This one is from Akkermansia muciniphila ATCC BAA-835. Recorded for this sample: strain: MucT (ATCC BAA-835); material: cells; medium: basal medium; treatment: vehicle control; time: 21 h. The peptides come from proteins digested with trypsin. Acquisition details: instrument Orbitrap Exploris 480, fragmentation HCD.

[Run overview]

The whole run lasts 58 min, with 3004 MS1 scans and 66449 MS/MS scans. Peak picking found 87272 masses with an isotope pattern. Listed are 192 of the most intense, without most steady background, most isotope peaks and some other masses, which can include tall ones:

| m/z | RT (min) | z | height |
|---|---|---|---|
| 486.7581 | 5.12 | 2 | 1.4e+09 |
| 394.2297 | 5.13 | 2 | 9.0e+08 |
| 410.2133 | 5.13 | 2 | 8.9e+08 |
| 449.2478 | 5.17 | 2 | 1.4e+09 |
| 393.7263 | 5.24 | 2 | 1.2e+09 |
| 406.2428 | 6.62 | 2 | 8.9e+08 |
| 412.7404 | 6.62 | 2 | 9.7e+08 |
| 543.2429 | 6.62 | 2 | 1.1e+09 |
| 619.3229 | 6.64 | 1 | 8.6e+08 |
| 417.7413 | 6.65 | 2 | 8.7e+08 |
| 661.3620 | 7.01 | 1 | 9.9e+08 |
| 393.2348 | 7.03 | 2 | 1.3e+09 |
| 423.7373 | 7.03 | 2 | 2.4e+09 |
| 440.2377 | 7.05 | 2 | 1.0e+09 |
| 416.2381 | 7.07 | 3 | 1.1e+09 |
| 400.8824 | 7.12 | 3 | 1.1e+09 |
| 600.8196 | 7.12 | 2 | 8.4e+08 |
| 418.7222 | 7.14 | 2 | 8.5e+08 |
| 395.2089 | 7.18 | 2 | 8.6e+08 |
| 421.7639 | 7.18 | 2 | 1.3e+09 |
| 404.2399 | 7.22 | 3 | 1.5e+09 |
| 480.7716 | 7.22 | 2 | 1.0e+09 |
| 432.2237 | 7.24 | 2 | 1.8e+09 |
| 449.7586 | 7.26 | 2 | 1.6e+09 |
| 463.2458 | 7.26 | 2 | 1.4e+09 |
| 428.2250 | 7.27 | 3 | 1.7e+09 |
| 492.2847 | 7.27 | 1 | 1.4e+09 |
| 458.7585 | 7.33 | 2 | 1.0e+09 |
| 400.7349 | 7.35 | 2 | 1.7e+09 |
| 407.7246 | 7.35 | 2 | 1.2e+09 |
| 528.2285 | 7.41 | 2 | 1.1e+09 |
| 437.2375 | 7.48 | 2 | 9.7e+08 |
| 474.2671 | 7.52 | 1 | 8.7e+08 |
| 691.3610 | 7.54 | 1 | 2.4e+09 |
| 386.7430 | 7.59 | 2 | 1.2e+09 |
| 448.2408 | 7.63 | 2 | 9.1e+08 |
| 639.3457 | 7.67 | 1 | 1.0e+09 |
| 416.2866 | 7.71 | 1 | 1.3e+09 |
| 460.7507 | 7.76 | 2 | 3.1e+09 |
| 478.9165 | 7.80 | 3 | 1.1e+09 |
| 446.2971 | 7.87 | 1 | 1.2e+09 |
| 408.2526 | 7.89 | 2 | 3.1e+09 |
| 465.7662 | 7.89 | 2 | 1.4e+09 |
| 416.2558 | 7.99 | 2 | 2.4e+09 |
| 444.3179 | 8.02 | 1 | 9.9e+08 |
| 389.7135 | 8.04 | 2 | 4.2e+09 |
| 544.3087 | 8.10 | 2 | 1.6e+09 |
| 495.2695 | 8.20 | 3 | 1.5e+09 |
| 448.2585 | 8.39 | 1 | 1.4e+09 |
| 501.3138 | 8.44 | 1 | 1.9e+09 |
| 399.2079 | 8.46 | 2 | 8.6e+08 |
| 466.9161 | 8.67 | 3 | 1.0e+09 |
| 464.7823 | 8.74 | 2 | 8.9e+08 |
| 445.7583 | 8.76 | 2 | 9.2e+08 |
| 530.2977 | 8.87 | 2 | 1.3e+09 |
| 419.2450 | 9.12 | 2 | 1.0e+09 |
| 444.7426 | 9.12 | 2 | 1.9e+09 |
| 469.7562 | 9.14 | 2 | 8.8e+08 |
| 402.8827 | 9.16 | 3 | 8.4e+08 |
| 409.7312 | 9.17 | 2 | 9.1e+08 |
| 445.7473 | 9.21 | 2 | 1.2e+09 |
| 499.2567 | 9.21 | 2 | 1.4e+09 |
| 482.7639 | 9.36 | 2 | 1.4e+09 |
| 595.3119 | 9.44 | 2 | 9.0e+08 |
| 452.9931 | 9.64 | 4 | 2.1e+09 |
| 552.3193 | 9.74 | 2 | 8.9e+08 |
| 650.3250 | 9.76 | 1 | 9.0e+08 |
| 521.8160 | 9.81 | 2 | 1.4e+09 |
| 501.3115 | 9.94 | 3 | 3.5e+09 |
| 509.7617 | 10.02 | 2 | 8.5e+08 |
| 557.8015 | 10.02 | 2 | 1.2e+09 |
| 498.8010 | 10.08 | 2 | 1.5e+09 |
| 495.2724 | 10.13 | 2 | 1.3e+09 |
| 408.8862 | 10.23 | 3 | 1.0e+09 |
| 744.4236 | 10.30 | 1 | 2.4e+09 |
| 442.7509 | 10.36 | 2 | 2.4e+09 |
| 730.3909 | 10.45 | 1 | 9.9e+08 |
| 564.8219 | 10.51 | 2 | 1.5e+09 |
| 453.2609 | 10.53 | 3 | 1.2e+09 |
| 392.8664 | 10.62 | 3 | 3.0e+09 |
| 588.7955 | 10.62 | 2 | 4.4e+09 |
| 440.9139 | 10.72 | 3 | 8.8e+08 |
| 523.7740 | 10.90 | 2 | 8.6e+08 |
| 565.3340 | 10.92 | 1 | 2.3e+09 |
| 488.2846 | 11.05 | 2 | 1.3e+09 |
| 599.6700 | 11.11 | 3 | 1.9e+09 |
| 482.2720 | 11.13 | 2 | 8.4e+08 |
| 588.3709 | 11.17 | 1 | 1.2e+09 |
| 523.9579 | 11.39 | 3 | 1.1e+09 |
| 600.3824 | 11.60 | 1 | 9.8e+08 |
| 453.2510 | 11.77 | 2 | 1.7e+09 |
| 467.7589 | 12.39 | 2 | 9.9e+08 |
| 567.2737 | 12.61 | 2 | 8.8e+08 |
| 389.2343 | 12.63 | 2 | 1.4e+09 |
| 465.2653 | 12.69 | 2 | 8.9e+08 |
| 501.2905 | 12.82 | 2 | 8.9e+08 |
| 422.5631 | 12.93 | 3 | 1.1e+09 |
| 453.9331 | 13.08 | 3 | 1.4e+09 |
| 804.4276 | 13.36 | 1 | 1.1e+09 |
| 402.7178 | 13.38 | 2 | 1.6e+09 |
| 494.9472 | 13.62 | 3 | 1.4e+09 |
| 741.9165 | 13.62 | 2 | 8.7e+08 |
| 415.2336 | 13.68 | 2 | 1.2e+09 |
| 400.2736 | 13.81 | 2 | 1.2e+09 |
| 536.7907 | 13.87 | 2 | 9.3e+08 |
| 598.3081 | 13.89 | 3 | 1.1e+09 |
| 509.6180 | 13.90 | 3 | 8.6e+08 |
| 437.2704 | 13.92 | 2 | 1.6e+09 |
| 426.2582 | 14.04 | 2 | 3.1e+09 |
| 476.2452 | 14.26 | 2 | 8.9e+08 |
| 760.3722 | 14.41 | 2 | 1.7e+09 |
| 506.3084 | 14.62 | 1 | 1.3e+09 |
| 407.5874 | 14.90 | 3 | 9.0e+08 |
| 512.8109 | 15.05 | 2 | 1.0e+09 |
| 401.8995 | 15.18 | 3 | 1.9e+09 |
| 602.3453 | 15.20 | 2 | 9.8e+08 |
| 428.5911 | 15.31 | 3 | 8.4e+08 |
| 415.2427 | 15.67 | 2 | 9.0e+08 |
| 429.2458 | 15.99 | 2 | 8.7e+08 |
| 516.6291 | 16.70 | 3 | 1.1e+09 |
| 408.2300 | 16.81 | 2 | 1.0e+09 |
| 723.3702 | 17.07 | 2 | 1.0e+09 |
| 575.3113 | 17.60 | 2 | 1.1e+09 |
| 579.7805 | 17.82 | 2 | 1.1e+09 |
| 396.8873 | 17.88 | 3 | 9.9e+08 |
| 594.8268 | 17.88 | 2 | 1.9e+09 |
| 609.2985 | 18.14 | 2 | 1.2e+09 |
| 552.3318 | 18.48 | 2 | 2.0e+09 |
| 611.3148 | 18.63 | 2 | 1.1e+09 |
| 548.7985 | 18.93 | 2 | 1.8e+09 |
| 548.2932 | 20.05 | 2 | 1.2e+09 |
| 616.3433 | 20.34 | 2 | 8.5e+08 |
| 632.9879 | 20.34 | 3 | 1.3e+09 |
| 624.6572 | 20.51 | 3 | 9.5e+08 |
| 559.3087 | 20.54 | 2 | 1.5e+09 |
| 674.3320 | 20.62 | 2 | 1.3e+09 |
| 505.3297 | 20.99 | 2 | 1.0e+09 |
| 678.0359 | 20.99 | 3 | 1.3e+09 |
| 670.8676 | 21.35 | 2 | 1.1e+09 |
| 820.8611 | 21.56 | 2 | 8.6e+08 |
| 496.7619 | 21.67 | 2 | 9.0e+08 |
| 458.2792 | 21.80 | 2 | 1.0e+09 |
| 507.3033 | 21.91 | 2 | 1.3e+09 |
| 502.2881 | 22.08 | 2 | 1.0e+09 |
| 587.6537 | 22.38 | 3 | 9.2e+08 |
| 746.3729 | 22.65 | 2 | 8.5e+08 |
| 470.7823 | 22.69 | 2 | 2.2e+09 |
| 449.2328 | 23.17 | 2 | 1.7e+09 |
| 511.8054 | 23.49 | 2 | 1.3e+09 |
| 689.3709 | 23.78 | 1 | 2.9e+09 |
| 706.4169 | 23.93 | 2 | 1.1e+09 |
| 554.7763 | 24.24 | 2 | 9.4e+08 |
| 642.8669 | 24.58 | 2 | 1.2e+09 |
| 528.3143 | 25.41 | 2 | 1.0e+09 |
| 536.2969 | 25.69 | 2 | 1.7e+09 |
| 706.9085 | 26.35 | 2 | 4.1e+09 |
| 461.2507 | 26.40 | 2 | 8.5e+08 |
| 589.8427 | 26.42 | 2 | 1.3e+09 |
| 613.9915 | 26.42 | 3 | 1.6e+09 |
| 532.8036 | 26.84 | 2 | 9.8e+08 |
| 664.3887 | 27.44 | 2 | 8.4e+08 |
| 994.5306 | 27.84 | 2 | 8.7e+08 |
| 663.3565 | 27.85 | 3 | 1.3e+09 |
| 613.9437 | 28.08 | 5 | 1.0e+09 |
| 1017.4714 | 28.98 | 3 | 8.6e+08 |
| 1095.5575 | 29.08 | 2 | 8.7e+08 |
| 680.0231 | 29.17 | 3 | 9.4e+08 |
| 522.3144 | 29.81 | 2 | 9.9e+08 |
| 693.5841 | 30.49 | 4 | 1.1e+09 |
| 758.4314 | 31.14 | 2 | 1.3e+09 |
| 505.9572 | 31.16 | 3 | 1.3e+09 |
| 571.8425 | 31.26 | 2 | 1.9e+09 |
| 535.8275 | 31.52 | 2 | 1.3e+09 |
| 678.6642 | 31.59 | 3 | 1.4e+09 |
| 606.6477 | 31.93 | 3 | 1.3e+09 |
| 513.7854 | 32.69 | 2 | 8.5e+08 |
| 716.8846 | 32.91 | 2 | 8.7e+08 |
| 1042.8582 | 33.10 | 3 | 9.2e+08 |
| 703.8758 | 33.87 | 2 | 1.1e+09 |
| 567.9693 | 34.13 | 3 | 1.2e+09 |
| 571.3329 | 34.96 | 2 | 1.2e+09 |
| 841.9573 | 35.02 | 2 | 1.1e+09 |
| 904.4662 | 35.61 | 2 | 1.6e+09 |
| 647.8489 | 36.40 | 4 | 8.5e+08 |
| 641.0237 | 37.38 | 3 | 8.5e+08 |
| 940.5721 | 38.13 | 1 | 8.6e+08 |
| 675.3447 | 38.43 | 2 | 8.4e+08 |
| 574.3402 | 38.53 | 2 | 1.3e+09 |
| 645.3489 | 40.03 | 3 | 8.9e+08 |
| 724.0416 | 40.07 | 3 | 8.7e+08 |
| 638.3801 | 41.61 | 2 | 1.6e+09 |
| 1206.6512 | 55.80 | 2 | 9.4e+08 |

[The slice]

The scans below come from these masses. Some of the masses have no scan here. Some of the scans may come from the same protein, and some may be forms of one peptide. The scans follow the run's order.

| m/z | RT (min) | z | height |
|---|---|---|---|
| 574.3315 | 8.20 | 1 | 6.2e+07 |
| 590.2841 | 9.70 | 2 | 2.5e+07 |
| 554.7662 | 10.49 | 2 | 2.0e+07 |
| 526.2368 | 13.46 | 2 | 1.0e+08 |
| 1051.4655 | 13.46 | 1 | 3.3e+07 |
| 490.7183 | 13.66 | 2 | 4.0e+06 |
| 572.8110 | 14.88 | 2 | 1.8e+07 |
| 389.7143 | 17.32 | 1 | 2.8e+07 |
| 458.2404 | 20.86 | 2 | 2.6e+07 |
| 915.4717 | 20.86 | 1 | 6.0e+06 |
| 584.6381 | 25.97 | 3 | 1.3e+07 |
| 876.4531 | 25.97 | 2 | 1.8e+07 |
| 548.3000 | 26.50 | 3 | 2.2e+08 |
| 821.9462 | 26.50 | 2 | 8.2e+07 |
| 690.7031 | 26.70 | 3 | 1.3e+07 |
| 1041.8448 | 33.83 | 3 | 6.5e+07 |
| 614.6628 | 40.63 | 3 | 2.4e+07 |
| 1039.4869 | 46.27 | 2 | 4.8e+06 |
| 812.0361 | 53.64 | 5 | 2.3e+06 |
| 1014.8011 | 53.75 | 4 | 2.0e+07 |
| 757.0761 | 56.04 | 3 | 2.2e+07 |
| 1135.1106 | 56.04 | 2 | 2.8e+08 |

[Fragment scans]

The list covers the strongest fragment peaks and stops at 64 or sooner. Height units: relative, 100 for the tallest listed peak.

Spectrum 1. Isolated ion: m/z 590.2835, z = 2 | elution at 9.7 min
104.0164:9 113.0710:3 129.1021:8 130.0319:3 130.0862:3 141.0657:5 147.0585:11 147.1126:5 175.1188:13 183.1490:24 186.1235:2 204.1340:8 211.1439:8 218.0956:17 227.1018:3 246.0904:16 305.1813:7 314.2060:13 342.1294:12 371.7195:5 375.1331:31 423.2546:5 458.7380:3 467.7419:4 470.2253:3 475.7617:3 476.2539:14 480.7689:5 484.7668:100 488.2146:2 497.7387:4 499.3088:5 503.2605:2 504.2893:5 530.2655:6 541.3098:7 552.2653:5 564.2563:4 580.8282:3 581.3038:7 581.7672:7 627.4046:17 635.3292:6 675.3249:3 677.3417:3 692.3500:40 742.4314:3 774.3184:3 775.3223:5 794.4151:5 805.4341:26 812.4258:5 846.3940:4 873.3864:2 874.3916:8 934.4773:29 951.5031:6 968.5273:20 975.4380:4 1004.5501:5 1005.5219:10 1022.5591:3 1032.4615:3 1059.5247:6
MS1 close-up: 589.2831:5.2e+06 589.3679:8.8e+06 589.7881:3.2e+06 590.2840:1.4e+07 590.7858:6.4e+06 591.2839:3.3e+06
Leading candidate: C[+71.0371]AELGMNSRK (0.90)
Protein: Bifunctional protein FolD (folD, B2UM17)
Identified fragments: y1-H2O 129.1021, y1-NH3 130.0862, a1 147.0585, y1 147.1126, a2 218.0956, b2 246.0904, b3 375.1331, y8-H2O++ 458.7380, y8++ 467.7419, b4 488.2146, y9++ 503.2605, y4 504.2893, precursor-NH3++ 581.7672, y5 635.3292, y6-NH3 675.3249, y6 692.3500, y7 805.4341, y8 934.4773, y9 1005.5219

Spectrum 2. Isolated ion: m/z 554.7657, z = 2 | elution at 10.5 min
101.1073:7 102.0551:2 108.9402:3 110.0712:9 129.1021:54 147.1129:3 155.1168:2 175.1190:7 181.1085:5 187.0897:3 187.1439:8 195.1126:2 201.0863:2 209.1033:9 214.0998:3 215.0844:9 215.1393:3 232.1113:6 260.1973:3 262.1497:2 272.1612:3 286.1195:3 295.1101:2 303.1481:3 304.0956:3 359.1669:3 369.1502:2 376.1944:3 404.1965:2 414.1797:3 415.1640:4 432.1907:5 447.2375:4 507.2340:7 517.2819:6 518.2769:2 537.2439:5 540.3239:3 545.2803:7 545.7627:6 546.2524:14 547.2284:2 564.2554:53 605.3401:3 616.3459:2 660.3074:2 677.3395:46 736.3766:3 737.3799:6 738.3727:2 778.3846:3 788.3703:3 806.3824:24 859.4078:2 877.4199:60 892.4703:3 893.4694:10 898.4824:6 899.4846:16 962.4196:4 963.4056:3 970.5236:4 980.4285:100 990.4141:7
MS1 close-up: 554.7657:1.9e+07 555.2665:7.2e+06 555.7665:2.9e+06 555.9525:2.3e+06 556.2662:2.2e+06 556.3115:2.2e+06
Leading candidate: KCAELGMNSR (0.99)
Protein: Bifunctional protein FolD (folD, B2UM17)
Identified fragments: a1 101.1073, imm E 102.0551, y1 175.1190, int AE 201.0863, b2-H2O 214.0998, b2-NH3 215.0844, b2 232.1113, y2 262.1497, b3-NH3 286.1195, b3 303.1481, int CAE 304.0956, y3-NH3 359.1669, y3 376.1944, a4 404.1965, b4-H2O 414.1797, b4-NH3 415.1640, b4 432.1907, y4 507.2340, a5 517.2819, b5 545.2803, precursor-H2O++ 545.7627, precursor-NH3++ 546.2524, y5-NH3 547.2284, y5 564.2554, y6-NH3 660.3074, y6 677.3395, y7-H2O 788.3703, y7 806.3824, y8-H2O 859.4078, y8 877.4199, y9-H2O 962.4196, y9-NH3 963.4056, y9 980.4285

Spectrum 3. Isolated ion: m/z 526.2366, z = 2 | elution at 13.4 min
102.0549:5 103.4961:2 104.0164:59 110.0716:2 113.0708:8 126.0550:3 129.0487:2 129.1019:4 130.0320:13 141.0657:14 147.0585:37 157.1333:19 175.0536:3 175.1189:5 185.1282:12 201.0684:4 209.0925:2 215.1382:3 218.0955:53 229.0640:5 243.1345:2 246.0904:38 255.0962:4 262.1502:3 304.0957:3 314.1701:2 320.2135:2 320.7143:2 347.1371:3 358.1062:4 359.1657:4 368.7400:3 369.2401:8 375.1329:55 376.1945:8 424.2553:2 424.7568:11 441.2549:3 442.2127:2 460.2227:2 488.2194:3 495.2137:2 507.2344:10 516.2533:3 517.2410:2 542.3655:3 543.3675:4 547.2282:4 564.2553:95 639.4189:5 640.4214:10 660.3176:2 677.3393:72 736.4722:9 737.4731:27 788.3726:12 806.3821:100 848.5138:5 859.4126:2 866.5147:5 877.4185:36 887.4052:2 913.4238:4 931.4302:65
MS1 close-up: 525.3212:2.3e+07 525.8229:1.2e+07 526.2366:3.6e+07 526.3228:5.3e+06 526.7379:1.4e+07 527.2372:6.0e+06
Against scan 1, the neutral mass is about 128.09 Da lighter. The peaks in common include that scan's b2, b3 and b4. Moved by the same mass: that scan's y4 to 376.1945 (y3 here), y5 to 507.2344 (y4 here), y6 to 564.2553 (y5 here), y7 to 677.3393 (y6 here), y8 to 806.3821 (y7 here).
Leading candidate: C[+71.0371]AELGMNSR (0.90)
Protein: Bifunctional protein FolD (folD, B2UM17)
Identified fragments: imm E 102.0549, a1 147.0585, y1 175.1189, int EL-CO 215.1382, a2 218.0955, int EL 243.1345, b2 246.0904, y2 262.1502, int AEL 314.1701, a3 347.1371, y3-NH3 359.1657, b3 375.1329, y3 376.1945, a4 460.2227, b4 488.2194, y4 507.2344, y5-NH3 547.2282, y5 564.2553, y6-NH3 660.3176, y6 677.3393, y7-H2O 788.3726, y7 806.3821, y8-H2O 859.4126, y8 877.4185

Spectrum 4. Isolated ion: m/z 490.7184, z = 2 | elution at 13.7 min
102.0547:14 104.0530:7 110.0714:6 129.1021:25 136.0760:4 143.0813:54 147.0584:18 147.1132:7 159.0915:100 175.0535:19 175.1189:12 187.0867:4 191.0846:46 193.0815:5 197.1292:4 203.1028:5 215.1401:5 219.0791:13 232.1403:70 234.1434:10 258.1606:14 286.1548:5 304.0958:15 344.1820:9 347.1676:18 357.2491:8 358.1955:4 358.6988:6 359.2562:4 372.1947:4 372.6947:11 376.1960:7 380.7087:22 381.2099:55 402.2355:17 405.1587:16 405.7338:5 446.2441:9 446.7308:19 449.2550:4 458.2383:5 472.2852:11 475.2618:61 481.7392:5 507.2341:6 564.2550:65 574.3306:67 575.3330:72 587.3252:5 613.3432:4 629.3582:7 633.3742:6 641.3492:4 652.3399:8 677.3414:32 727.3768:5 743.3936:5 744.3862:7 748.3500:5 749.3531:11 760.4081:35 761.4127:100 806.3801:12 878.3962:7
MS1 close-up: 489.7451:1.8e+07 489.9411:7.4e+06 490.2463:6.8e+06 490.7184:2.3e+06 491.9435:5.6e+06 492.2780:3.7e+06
Compared with scan 3, the neutral mass is about 71.04 Da lighter. Recurring here: that scan's y1, y3, y4, y5, y6 and y7. Moved by the same mass: scan 3's b2 to 175.0535, b3 to 304.0958.
Leading candidate: CAELGMNSR (0.99)
Protein: Bifunctional protein FolD (folD, B2UM17)
Identified fragments: imm E 102.0547, imm M 104.0530, a2 147.0584, b2 175.0535, y1 175.1189, b3 304.0958, y3 376.1960, y4 507.2341, y5 564.2550, y6 677.3414, y7 806.3801
Another precursor seems to contribute: SMWVKDGR, charge 2, m/z 489.75; its peaks: b2 219.0791, y2 232.1403, y3 347.1676, b3 405.1587, y4 475.2618, y5 574.3306, y6 760.4081

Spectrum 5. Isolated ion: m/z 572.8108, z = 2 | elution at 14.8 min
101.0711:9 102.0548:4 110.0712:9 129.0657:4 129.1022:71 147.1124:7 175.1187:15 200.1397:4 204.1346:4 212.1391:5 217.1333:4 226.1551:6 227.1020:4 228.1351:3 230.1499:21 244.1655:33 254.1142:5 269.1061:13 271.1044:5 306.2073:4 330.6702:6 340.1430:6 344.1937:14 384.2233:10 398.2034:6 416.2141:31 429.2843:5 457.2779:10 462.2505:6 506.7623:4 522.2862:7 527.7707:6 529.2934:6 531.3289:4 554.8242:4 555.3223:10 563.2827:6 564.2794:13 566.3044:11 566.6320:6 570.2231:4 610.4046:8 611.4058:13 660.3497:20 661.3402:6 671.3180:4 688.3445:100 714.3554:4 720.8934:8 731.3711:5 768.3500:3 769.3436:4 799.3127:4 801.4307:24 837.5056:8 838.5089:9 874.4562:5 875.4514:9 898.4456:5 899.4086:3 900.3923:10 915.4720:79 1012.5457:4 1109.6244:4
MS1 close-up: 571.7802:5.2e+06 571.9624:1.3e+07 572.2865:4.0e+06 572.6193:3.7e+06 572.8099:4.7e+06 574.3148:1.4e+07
Leading candidate: TKNLPELC[+71.0371]R (0.75)
Protein: Bifunctional protein FolD (folD, B2UM17), if the peptide is right
Identified fragments: imm E 102.0548, y1 175.1187, b2-H2O 212.1391, b2 230.1499, b3 344.1937, a4 429.2843, b4 457.2779, y3 462.2505, y8++ 522.2862, y5-NH3 671.3180, y5 688.3445, y6 801.4307, y7-NH3 898.4456, y7 915.4720

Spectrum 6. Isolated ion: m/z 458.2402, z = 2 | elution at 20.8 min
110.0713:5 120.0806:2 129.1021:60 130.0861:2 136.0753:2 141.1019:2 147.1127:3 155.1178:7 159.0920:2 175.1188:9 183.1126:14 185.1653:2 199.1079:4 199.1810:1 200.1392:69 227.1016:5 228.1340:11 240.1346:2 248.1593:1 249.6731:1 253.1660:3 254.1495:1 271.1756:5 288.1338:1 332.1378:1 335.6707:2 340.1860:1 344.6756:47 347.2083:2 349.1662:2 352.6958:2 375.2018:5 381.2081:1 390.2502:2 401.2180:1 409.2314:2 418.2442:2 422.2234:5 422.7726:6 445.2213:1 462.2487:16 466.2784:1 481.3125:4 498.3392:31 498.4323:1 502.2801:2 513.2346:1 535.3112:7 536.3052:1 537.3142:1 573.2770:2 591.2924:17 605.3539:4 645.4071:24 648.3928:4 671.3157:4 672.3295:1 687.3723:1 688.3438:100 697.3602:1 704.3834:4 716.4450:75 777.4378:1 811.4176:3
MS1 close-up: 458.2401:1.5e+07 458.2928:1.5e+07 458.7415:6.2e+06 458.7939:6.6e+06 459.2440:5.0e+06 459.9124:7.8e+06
Leading candidate: NLPELC[+71.0371]R (0.90)
Protein: Bifunctional protein FolD (folD, B2UM17)
Identified fragments: y1 175.1188, int PE-CO 199.1079, a2 200.1392, int PE 227.1016, b2 228.1340, y2-NH3 332.1378, y5-H2O++ 335.6707, int LPE 340.1860, y5++ 344.6756, y2 349.1662, y6++ 401.2180, y3-NH3 445.2213, y3 462.2487, y4-H2O 573.2770, y4 591.2924, y5-NH3 671.3157, y5 688.3438

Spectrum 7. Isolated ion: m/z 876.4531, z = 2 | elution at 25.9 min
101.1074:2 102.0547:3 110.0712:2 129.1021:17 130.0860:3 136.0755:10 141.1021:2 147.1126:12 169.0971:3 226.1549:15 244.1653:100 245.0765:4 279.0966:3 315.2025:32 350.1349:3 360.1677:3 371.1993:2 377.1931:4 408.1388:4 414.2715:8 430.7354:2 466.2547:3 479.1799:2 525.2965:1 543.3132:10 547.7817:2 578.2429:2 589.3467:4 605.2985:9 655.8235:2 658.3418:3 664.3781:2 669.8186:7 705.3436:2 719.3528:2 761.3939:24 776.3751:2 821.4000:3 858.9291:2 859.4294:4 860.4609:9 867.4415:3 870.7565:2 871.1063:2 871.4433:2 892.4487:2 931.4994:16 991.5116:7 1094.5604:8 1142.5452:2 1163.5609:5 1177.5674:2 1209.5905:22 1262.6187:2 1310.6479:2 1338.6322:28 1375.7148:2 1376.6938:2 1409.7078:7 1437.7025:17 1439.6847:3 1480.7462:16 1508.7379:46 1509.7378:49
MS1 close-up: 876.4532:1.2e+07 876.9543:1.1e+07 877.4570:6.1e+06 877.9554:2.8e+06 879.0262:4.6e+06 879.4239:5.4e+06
Leading candidate: GYRIVGDVAYDEVAPK (0.99)
Protein: Bifunctional protein FolD (folD, B2UM17)
Identified fragments: imm K 101.1074, imm E 102.0547, y1-H2O 129.1021, y1-NH3 130.0860, imm Y 136.0755, int AP-CO 141.1021, y1 147.1126, int AP 169.0971, y2-H2O 226.1549, y2 244.1653, int DE 245.0765, int YD 279.0966, y3 315.2025, int AYD 350.1349, b3-NH3 360.1677, b3 377.1931, int YDE 408.1388, y4 414.2715, b8++ 430.7354, b9++ 466.2547, int AYDE 479.1799, y5 543.3132, b10++ 547.7817, b5 589.3467, b11++ 605.2985, y6 658.3418, b12++ 669.8186, b13++ 719.3528, b7 761.3939, y7 821.4000, b8 860.4609, precursor-H2O++ 867.4415, y8 892.4487, b9 931.4994, y9 991.5116, b10 1094.5604, y11 1163.5609, b11 1209.5905, y12 1262.6187, b12 1338.6322, y13 1375.7148, a13 1409.7078, b13 1437.7025, a14 1480.7462, b14 1508.7379, b14 13C 1509.7378

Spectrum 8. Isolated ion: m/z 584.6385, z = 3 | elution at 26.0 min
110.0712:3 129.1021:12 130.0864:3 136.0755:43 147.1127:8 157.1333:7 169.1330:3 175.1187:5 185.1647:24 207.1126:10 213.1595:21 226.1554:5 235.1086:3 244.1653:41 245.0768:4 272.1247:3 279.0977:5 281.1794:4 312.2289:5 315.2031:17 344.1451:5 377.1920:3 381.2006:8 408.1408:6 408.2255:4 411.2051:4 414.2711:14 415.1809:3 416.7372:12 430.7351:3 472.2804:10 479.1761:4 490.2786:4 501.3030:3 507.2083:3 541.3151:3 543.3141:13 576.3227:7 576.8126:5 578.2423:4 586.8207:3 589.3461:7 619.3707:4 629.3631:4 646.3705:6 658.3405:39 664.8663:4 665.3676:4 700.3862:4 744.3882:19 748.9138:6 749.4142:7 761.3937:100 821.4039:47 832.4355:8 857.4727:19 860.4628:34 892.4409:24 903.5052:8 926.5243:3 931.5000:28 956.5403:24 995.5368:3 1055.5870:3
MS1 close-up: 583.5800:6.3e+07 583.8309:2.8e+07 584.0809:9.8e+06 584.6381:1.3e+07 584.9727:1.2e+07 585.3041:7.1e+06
Same neutral mass as scan 7, at another charge and at about the same time. The peaks in common include that scan's y1, y2, y3, y4, y5, y6, y7 and y8.
Leading candidate: GYRIVGDVAYDEVAPK (0.99)
Protein: Bifunctional protein FolD (folD, B2UM17)
Identified fragments: y1-H2O 129.1021, y1-NH3 130.0864, imm Y 136.0755, y1 147.1127, int IV-CO 185.1647, int AY-CO 207.1126, int IV 213.1595, y2-H2O 226.1554, int AY 235.1086, y2 244.1653, int DE 245.0768, int VGD 272.1247, int YD 279.0977, y3 315.2031, int DEV 344.1451, b3 377.1920, b7++ 381.2006, int YDE 408.1408, y7++ 411.2051, y4 414.2711, int DEVA 415.1809, b8++ 430.7351, int AYDE 479.1761, b4 490.2786, int YDEV 507.2083, y5 543.3141, b5 589.3461, b6 646.3705, y6 658.3405, b7 761.3937, y7 821.4039, b8 860.4628, y8 892.4409, a9 903.5052, b9 931.5000

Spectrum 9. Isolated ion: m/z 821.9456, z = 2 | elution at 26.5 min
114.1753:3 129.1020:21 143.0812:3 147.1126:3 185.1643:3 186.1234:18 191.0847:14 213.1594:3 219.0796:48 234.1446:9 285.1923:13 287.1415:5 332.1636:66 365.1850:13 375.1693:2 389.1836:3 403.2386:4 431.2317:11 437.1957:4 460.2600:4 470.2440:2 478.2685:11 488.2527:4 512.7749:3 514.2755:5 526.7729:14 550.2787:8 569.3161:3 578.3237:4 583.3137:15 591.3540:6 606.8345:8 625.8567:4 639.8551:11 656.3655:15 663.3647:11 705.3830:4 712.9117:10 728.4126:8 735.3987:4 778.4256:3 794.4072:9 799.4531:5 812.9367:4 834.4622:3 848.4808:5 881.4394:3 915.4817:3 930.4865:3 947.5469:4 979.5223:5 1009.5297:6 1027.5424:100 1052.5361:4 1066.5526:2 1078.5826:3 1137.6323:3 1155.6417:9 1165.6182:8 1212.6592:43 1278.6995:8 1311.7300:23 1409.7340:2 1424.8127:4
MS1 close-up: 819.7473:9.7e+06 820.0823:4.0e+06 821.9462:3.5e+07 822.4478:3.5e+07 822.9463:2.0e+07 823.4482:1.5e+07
Leading candidate: SMIVGKPMAHLLMSK (0.99)
Protein: Bifunctional protein FolD (folD, B2UM17)
Identified fragments: y1-H2O 129.1020, y1 147.1126, int IV-CO 185.1643, int GK 186.1234, a2 191.0847, int IV 213.1594, b2 219.0796, y2 234.1446, int VGK 285.1923, b3 332.1636, y3 365.1850, a4 403.2386, b4 431.2317, int PMAH 437.1957, y4-H2O 460.2600, b5-H2O 470.2440, y4 478.2685, b5 488.2527, y9++ 514.2755, b10++ 526.7729, int PMAHL 550.2787, y10-H2O++ 569.3161, y10++ 578.3237, b11++ 583.3137, y5 591.3540, y11++ 606.8345, b12++ 639.8551, y12++ 656.3655, int PMAHLL 663.3647, b13++ 705.3830, y13++ 712.9117, y6 728.4126, y14++ 778.4256, y7 799.4531, precursor-H2O++ 812.9367, b9 915.4817, y8 930.4865, y9-H2O 1009.5297, y9 1027.5424, b10 1052.5361, y10-H2O 1137.6323, y10 1155.6417, b11 1165.6182, y11 1212.6592, b12 1278.6995, y12 1311.7300, b13 1409.7340, y13 1424.8127

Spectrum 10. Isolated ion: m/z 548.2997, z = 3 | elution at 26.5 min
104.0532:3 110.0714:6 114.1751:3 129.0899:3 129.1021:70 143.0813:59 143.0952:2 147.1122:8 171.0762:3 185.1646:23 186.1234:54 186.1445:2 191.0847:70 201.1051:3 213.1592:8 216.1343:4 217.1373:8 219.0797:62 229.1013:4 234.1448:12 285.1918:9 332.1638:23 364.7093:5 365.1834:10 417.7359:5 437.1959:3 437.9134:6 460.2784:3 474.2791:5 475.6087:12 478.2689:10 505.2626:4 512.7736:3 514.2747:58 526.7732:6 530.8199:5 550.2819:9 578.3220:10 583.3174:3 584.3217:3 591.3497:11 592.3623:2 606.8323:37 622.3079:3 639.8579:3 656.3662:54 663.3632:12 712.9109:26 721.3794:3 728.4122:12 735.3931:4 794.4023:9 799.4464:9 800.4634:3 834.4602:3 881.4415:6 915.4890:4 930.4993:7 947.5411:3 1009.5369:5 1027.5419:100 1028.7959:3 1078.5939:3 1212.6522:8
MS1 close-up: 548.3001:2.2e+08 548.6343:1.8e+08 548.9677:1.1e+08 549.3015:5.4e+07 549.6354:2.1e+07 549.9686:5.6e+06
The same neutral mass as scan 9, in a different charge state and at about the same time. The peaks in common include that scan's y7, y9, y9++, y10++, y11, y11++, y12++ and y13++.
Leading candidate: SMIVGKPMAHLLMSK (0.99)
Protein: Bifunctional protein FolD (folD, B2UM17)
Identified fragments: imm M 104.0532, imm H 110.0714, y1-H2O 129.1021, y1 147.1122, int IV-CO 185.1646, int GK 186.1234, a2 191.0847, int PM-CO 201.1051, int IV 213.1592, y2-H2O 216.1343, b2 219.0797, int PM 229.1013, y2 234.1448, int VGK 285.1918, b3 332.1638, y6++ 364.7093, y3 365.1834, int PMAH 437.1959, y12+++ 437.9134, y13+++ 475.6087, y4 478.2689, y9++ 514.2747, b10++ 526.7732, int PMAHL 550.2819, y10++ 578.3220, b11++ 583.3174, y5 591.3497, y11++ 606.8323, b12++ 639.8579, y12++ 656.3662, int PMAHLL 663.3632, y13++ 712.9109, y6 728.4122, y7 799.4464, y9-H2O 1009.5369, y9 1027.5419, y11 1212.6522

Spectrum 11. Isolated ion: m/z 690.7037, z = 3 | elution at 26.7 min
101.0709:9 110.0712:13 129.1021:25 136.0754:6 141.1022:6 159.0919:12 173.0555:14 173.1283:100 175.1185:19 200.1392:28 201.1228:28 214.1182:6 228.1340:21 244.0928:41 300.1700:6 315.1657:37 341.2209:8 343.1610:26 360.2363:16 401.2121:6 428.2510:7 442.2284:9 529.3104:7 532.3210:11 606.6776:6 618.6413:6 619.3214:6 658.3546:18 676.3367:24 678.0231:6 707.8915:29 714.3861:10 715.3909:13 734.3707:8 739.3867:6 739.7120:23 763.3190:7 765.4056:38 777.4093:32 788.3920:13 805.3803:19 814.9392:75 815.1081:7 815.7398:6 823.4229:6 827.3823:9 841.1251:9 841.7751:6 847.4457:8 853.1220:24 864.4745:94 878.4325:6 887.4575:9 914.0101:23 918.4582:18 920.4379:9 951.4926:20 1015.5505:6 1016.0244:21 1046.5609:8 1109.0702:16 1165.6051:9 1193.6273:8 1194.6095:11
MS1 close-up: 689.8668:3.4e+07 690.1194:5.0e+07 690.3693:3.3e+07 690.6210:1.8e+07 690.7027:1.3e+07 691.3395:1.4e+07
Leading candidate: DGAVVVDVGINRVEDASAKR (0.90)
Protein: Bifunctional protein FolD (folD, B2UM17)
Identified fragments: b2 173.0555, y1 175.1185, int GAV 228.1340, b3 244.0928, b4 343.1610, b5 442.2284, y5 532.3210, y12++ 658.3546, y13++ 707.8915, y14++ 765.4056, y15++ 814.9392, y16++ 864.4745, y17++ 914.0101
Another precursor seems to contribute: TVNILWEKQSNHLFKLEGSGDGKR, charge 4, m/z 689.87; its peaks: b2 201.1228, b3 315.1657, y3 360.2363, b4 428.2510, y7 676.3367, y8 805.3803, y9 918.4582, y10 1046.5609, y11 1193.6273

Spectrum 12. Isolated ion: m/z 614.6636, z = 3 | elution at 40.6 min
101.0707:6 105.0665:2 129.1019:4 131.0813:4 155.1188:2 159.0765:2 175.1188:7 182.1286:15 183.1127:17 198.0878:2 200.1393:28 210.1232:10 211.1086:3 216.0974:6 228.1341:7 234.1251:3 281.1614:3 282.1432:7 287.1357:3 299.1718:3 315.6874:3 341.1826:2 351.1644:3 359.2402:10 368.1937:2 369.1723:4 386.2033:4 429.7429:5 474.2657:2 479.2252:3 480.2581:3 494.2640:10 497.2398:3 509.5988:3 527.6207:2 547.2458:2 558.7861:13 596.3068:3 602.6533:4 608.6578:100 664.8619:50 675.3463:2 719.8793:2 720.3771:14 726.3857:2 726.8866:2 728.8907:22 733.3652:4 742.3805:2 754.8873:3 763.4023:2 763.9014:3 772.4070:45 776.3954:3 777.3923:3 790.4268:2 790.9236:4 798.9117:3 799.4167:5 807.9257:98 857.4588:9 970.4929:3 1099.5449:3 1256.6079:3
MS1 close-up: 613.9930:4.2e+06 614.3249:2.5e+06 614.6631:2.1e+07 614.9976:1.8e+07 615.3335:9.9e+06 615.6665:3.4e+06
Leading candidate: QVASQVLEEVERDIAR (0.99)
Protein: Bifunctional protein FolD (folD, B2UM17)
Identified fragments: a1 101.0707, int AS-CO 131.0813, int AS 159.0765, y1 175.1188, int SQ-H2O 198.0878, a2 200.1393, b2-H2O 210.1232, b2-NH3 211.1086, int SQ 216.0974, b2 228.1341, b3-H2O 281.1614, b3-NH3 282.1432, int ASQ 287.1357, b3 299.1718, y5++ 315.6874, y3 359.2402, b4-H2O 368.1937, b4-NH3 369.1723, b4 386.2033, y7++ 429.7429, y4 474.2657, y8++ 494.2640, b5-NH3 497.2398, y9++ 558.7861, b6-NH3 596.3068, precursor-H2O+++ 608.6578, y11++ 664.8619, y12-H2O++ 719.8793, y12-NH3++ 720.3771, y12++ 728.8907, b13-H2O++ 733.3652, y13-H2O++ 763.4023, y13-H2O++ 13C 763.9014, y13++ 772.4070, b14++ 798.9117, y14-NH3++ 799.4167, y14++ 807.9257, y15++ 857.4588, y8-NH3 970.4929, y9-NH3 1099.5449

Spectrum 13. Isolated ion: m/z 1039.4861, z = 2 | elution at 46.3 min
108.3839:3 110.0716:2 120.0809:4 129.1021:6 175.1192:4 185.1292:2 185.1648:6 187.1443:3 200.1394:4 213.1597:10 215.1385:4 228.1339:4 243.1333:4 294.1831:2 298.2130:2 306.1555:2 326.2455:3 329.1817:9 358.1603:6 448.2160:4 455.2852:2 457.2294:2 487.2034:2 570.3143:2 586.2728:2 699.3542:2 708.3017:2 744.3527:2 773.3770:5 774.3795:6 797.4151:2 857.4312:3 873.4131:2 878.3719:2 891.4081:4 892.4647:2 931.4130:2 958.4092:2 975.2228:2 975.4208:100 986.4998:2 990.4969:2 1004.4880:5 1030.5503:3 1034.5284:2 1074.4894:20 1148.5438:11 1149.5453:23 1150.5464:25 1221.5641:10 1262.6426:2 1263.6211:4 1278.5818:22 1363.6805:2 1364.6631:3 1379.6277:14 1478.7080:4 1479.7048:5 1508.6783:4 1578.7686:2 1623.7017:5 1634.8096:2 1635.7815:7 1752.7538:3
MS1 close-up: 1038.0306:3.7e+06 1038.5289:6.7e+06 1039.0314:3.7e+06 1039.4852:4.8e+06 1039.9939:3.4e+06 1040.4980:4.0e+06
Leading candidate: LVLEDETGFVPCT[-18.0106]PLGCM[+15.9949]R (0.80)
Protein: Bifunctional protein FolD (folD, B2UM17), if the peptide is right
Identified fragments: imm F 120.0809, y1 175.1192, a2 185.1648, b2 213.1597, int LE-CO 215.1385, int LE 243.1333, int T[-18.0106]PL 294.1831, b3 326.2455, int LED 358.1603, b4 455.2852, int VLED 457.2294, int LEDE 487.2034, b5 570.3143, b6 699.3542, b8 857.4312, y8 878.3719, y9-NH3 958.4092, y9 975.4208, b9-H2O 986.4998, b9 1004.4880, y10 1074.4894, y11 1221.5641, y12 1278.5818, y13 1379.6277, y14 1508.6783, b15-H2O 1578.7686, y15 1623.7017, y16 1752.7538

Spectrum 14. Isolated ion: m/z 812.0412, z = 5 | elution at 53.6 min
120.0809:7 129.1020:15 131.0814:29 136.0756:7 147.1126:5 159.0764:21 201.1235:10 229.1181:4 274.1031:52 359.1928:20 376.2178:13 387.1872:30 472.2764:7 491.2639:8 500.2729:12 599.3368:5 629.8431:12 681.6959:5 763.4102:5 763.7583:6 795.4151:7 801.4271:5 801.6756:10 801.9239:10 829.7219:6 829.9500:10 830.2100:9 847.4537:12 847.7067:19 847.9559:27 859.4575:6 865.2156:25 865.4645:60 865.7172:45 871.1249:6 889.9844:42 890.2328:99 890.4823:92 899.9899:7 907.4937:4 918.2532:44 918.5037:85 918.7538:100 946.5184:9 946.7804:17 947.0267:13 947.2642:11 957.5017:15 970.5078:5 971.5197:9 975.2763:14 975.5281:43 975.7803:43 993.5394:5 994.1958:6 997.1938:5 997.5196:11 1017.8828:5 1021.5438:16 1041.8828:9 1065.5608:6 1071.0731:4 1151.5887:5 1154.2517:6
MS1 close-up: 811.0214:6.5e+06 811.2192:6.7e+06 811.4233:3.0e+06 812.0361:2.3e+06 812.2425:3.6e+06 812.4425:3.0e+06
Leading candidate: SADIIVAAIGRPAFVTADFVKDGAVVVDVGINRVEDASAK (0.90)
Protein: Bifunctional protein FolD (folD, B2UM17)
Identified fragments: imm F 120.0809, y1-H2O 129.1020, a2 131.0814, y1 147.1126, b2 159.0764, y2-NH3 201.1235, b3 274.1031, y4-NH3 359.1928, y4 376.2178, b4 387.1872, a5 472.2764, b5 500.2729, b6 599.3368, y12++ 629.8431, y22+++ 763.4102, y18++ 899.9899, y19++ 957.5017, y29+++ 997.1938, y29+++ 13C 997.5196, y20++ 1021.5438, y21++ 1071.0731

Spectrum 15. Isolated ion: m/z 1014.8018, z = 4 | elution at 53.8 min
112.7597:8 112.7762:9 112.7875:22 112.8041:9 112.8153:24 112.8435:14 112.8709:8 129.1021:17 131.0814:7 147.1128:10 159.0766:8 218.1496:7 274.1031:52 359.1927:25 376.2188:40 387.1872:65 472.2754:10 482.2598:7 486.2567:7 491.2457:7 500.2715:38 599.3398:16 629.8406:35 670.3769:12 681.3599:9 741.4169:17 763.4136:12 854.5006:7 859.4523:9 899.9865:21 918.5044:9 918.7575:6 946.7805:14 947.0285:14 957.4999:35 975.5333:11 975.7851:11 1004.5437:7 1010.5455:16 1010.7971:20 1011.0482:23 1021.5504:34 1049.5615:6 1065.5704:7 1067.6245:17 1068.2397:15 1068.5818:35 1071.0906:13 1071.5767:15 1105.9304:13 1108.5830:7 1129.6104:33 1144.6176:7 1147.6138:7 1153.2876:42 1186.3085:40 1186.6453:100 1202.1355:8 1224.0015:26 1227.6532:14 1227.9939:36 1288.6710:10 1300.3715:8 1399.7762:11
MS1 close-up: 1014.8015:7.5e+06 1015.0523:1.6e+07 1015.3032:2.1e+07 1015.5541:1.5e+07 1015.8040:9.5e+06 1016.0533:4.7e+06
The same neutral mass as scan 14, at another charge and at about the same time. Recurring here: scan 14's y1, y4, y12++, y18++, y19++, y20++, y21++ and y22+++.
Leading candidate: SADIIVAAIGRPAFVTADFVKDGAVVVDVGINRVEDASAK (0.99)
Protein: Bifunctional protein FolD (folD, B2UM17)
Identified fragments: y1-H2O 129.1021, a2 131.0814, y1 147.1128, b2 159.0766, y2 218.1496, b3 274.1031, y4-NH3 359.1927, y4 376.2188, b4 387.1872, a5 472.2754, b5-H2O 482.2598, y5 491.2457, b5 500.2715, b6 599.3398, y12++ 629.8406, b7 670.3769, b8 741.4169, y22+++ 763.4136, b9 854.5006, y18++ 899.9865, y19++ 957.4999, precursor-NH3++++ 1010.5455, precursor-NH3++++ 13C 1010.7971, precursor-NH3++++ 13C2 1011.0482, y20++ 1021.5504, b11 1067.6245, y31+++ 1068.2397, y31+++ 13C 1068.5818, y21++ 1071.0906, y32+++ 1105.9304, b22++ 1129.6104, y22++ 1144.6176, y34+++ 1153.2876, y35+++ 1186.3085, y35+++ 13C 1186.6453, y23++ 1202.1355, y36+++ 1224.0015, b36+++ 1227.6532, b36+++ 13C 1227.9939

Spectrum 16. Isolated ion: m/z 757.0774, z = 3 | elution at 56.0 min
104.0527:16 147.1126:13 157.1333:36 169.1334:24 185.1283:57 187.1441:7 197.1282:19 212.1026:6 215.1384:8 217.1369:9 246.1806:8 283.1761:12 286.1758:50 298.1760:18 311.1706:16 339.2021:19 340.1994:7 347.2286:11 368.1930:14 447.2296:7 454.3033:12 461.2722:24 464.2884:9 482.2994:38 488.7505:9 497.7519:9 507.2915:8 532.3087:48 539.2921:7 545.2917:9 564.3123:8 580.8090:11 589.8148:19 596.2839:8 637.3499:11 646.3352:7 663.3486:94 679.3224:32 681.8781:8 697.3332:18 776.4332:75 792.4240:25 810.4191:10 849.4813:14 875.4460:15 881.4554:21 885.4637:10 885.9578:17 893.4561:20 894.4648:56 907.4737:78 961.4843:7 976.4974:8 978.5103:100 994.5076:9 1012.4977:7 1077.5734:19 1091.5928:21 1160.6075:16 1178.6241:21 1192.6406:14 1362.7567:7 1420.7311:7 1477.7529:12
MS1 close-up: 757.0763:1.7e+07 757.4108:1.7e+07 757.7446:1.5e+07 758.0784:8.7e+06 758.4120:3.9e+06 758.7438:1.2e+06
Leading candidate: AITPVPGGVGPMTIAMLMANTVK (0.99)
Protein: Bifunctional protein FolD (folD, B2UM17)
Identified fragments: imm M 104.0527, y1 147.1126, a2 157.1333, int PV-CO 169.1334, b2 185.1283, int IT-CO 187.1441, int PV 197.1282, int PGG 212.1026, int IT 215.1384, y2 246.1806, b3 286.1758, int TPV 298.1760, int VPGG 311.1706, y3 347.2286, int PGGVG 368.1930, a5 454.3033, y4 461.2722, b5-H2O 464.2884, b5 482.2994, int PVPGGV 507.2915, y5 532.3087, y6 663.3486, y7 776.4332, b10 849.4813, y18-H2O++ 885.4637, y18-NH3++ 885.9578, y18++ 894.4648, y8 907.4737, y9-NH3 961.4843, y9 978.5103, b12 1077.5734, y10 1091.5928, b13-H2O 1160.6075, b13 1178.6241, y11 1192.6406, y13 1420.7311, y14 1477.7529

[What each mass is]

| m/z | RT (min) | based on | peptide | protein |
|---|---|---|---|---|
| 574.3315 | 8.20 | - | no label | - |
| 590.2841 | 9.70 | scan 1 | C[+71.0371]AELGMNSRK | folD |
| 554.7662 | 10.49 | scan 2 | KCAELGMNSR | folD |
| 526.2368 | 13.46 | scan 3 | C[+71.0371]AELGMNSR | folD |
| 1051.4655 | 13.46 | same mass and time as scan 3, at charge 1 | C[+71.0371]AELGMNSR | folD |
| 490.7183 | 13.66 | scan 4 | CAELGMNSR | folD |
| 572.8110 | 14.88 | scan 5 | TKNLPELC[+71.0371]R (uncertain) | folD, if the peptide is right |
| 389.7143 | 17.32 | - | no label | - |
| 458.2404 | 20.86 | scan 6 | NLPELC[+71.0371]R | folD |
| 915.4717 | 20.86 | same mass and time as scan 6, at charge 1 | NLPELC[+71.0371]R | folD |
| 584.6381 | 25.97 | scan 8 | GYRIVGDVAYDEVAPK | folD |
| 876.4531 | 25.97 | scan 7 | GYRIVGDVAYDEVAPK | folD |
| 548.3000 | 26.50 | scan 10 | SMIVGKPMAHLLMSK | folD |
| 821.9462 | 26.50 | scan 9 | SMIVGKPMAHLLMSK | folD |
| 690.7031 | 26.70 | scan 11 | DGAVVVDVGINRVEDASAKR | folD |
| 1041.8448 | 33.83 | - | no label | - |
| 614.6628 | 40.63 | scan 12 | QVASQVLEEVERDIAR | folD |
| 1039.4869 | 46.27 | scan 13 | LVLEDETGFVPCT[-18.0106]PLGCM[+15.9949]R (uncertain) | folD, if the peptide is right |
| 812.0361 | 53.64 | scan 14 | SADIIVAAIGRPAFVTADFVKDGAVVVDVGINRVEDASAK | folD |
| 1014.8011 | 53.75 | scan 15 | SADIIVAAIGRPAFVTADFVKDGAVVVDVGINRVEDASAK | folD |
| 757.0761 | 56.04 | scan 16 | AITPVPGGVGPMTIAMLMANTVK | folD |
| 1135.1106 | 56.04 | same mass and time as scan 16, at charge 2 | AITPVPGGVGPMTIAMLMANTVK | folD |

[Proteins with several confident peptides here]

- Scans 1, 2, 3, 4, 6, 7, 8, 9, 10, 11, 12, 14, 15 and 16: 10 peptides of Bifunctional protein FolD (folD, B2UM17). These scans cover residues 8-23, 54-64, 166-180, 195-258 and 261-283 of its 291 residues. Scans 5 and 13 may belong here too.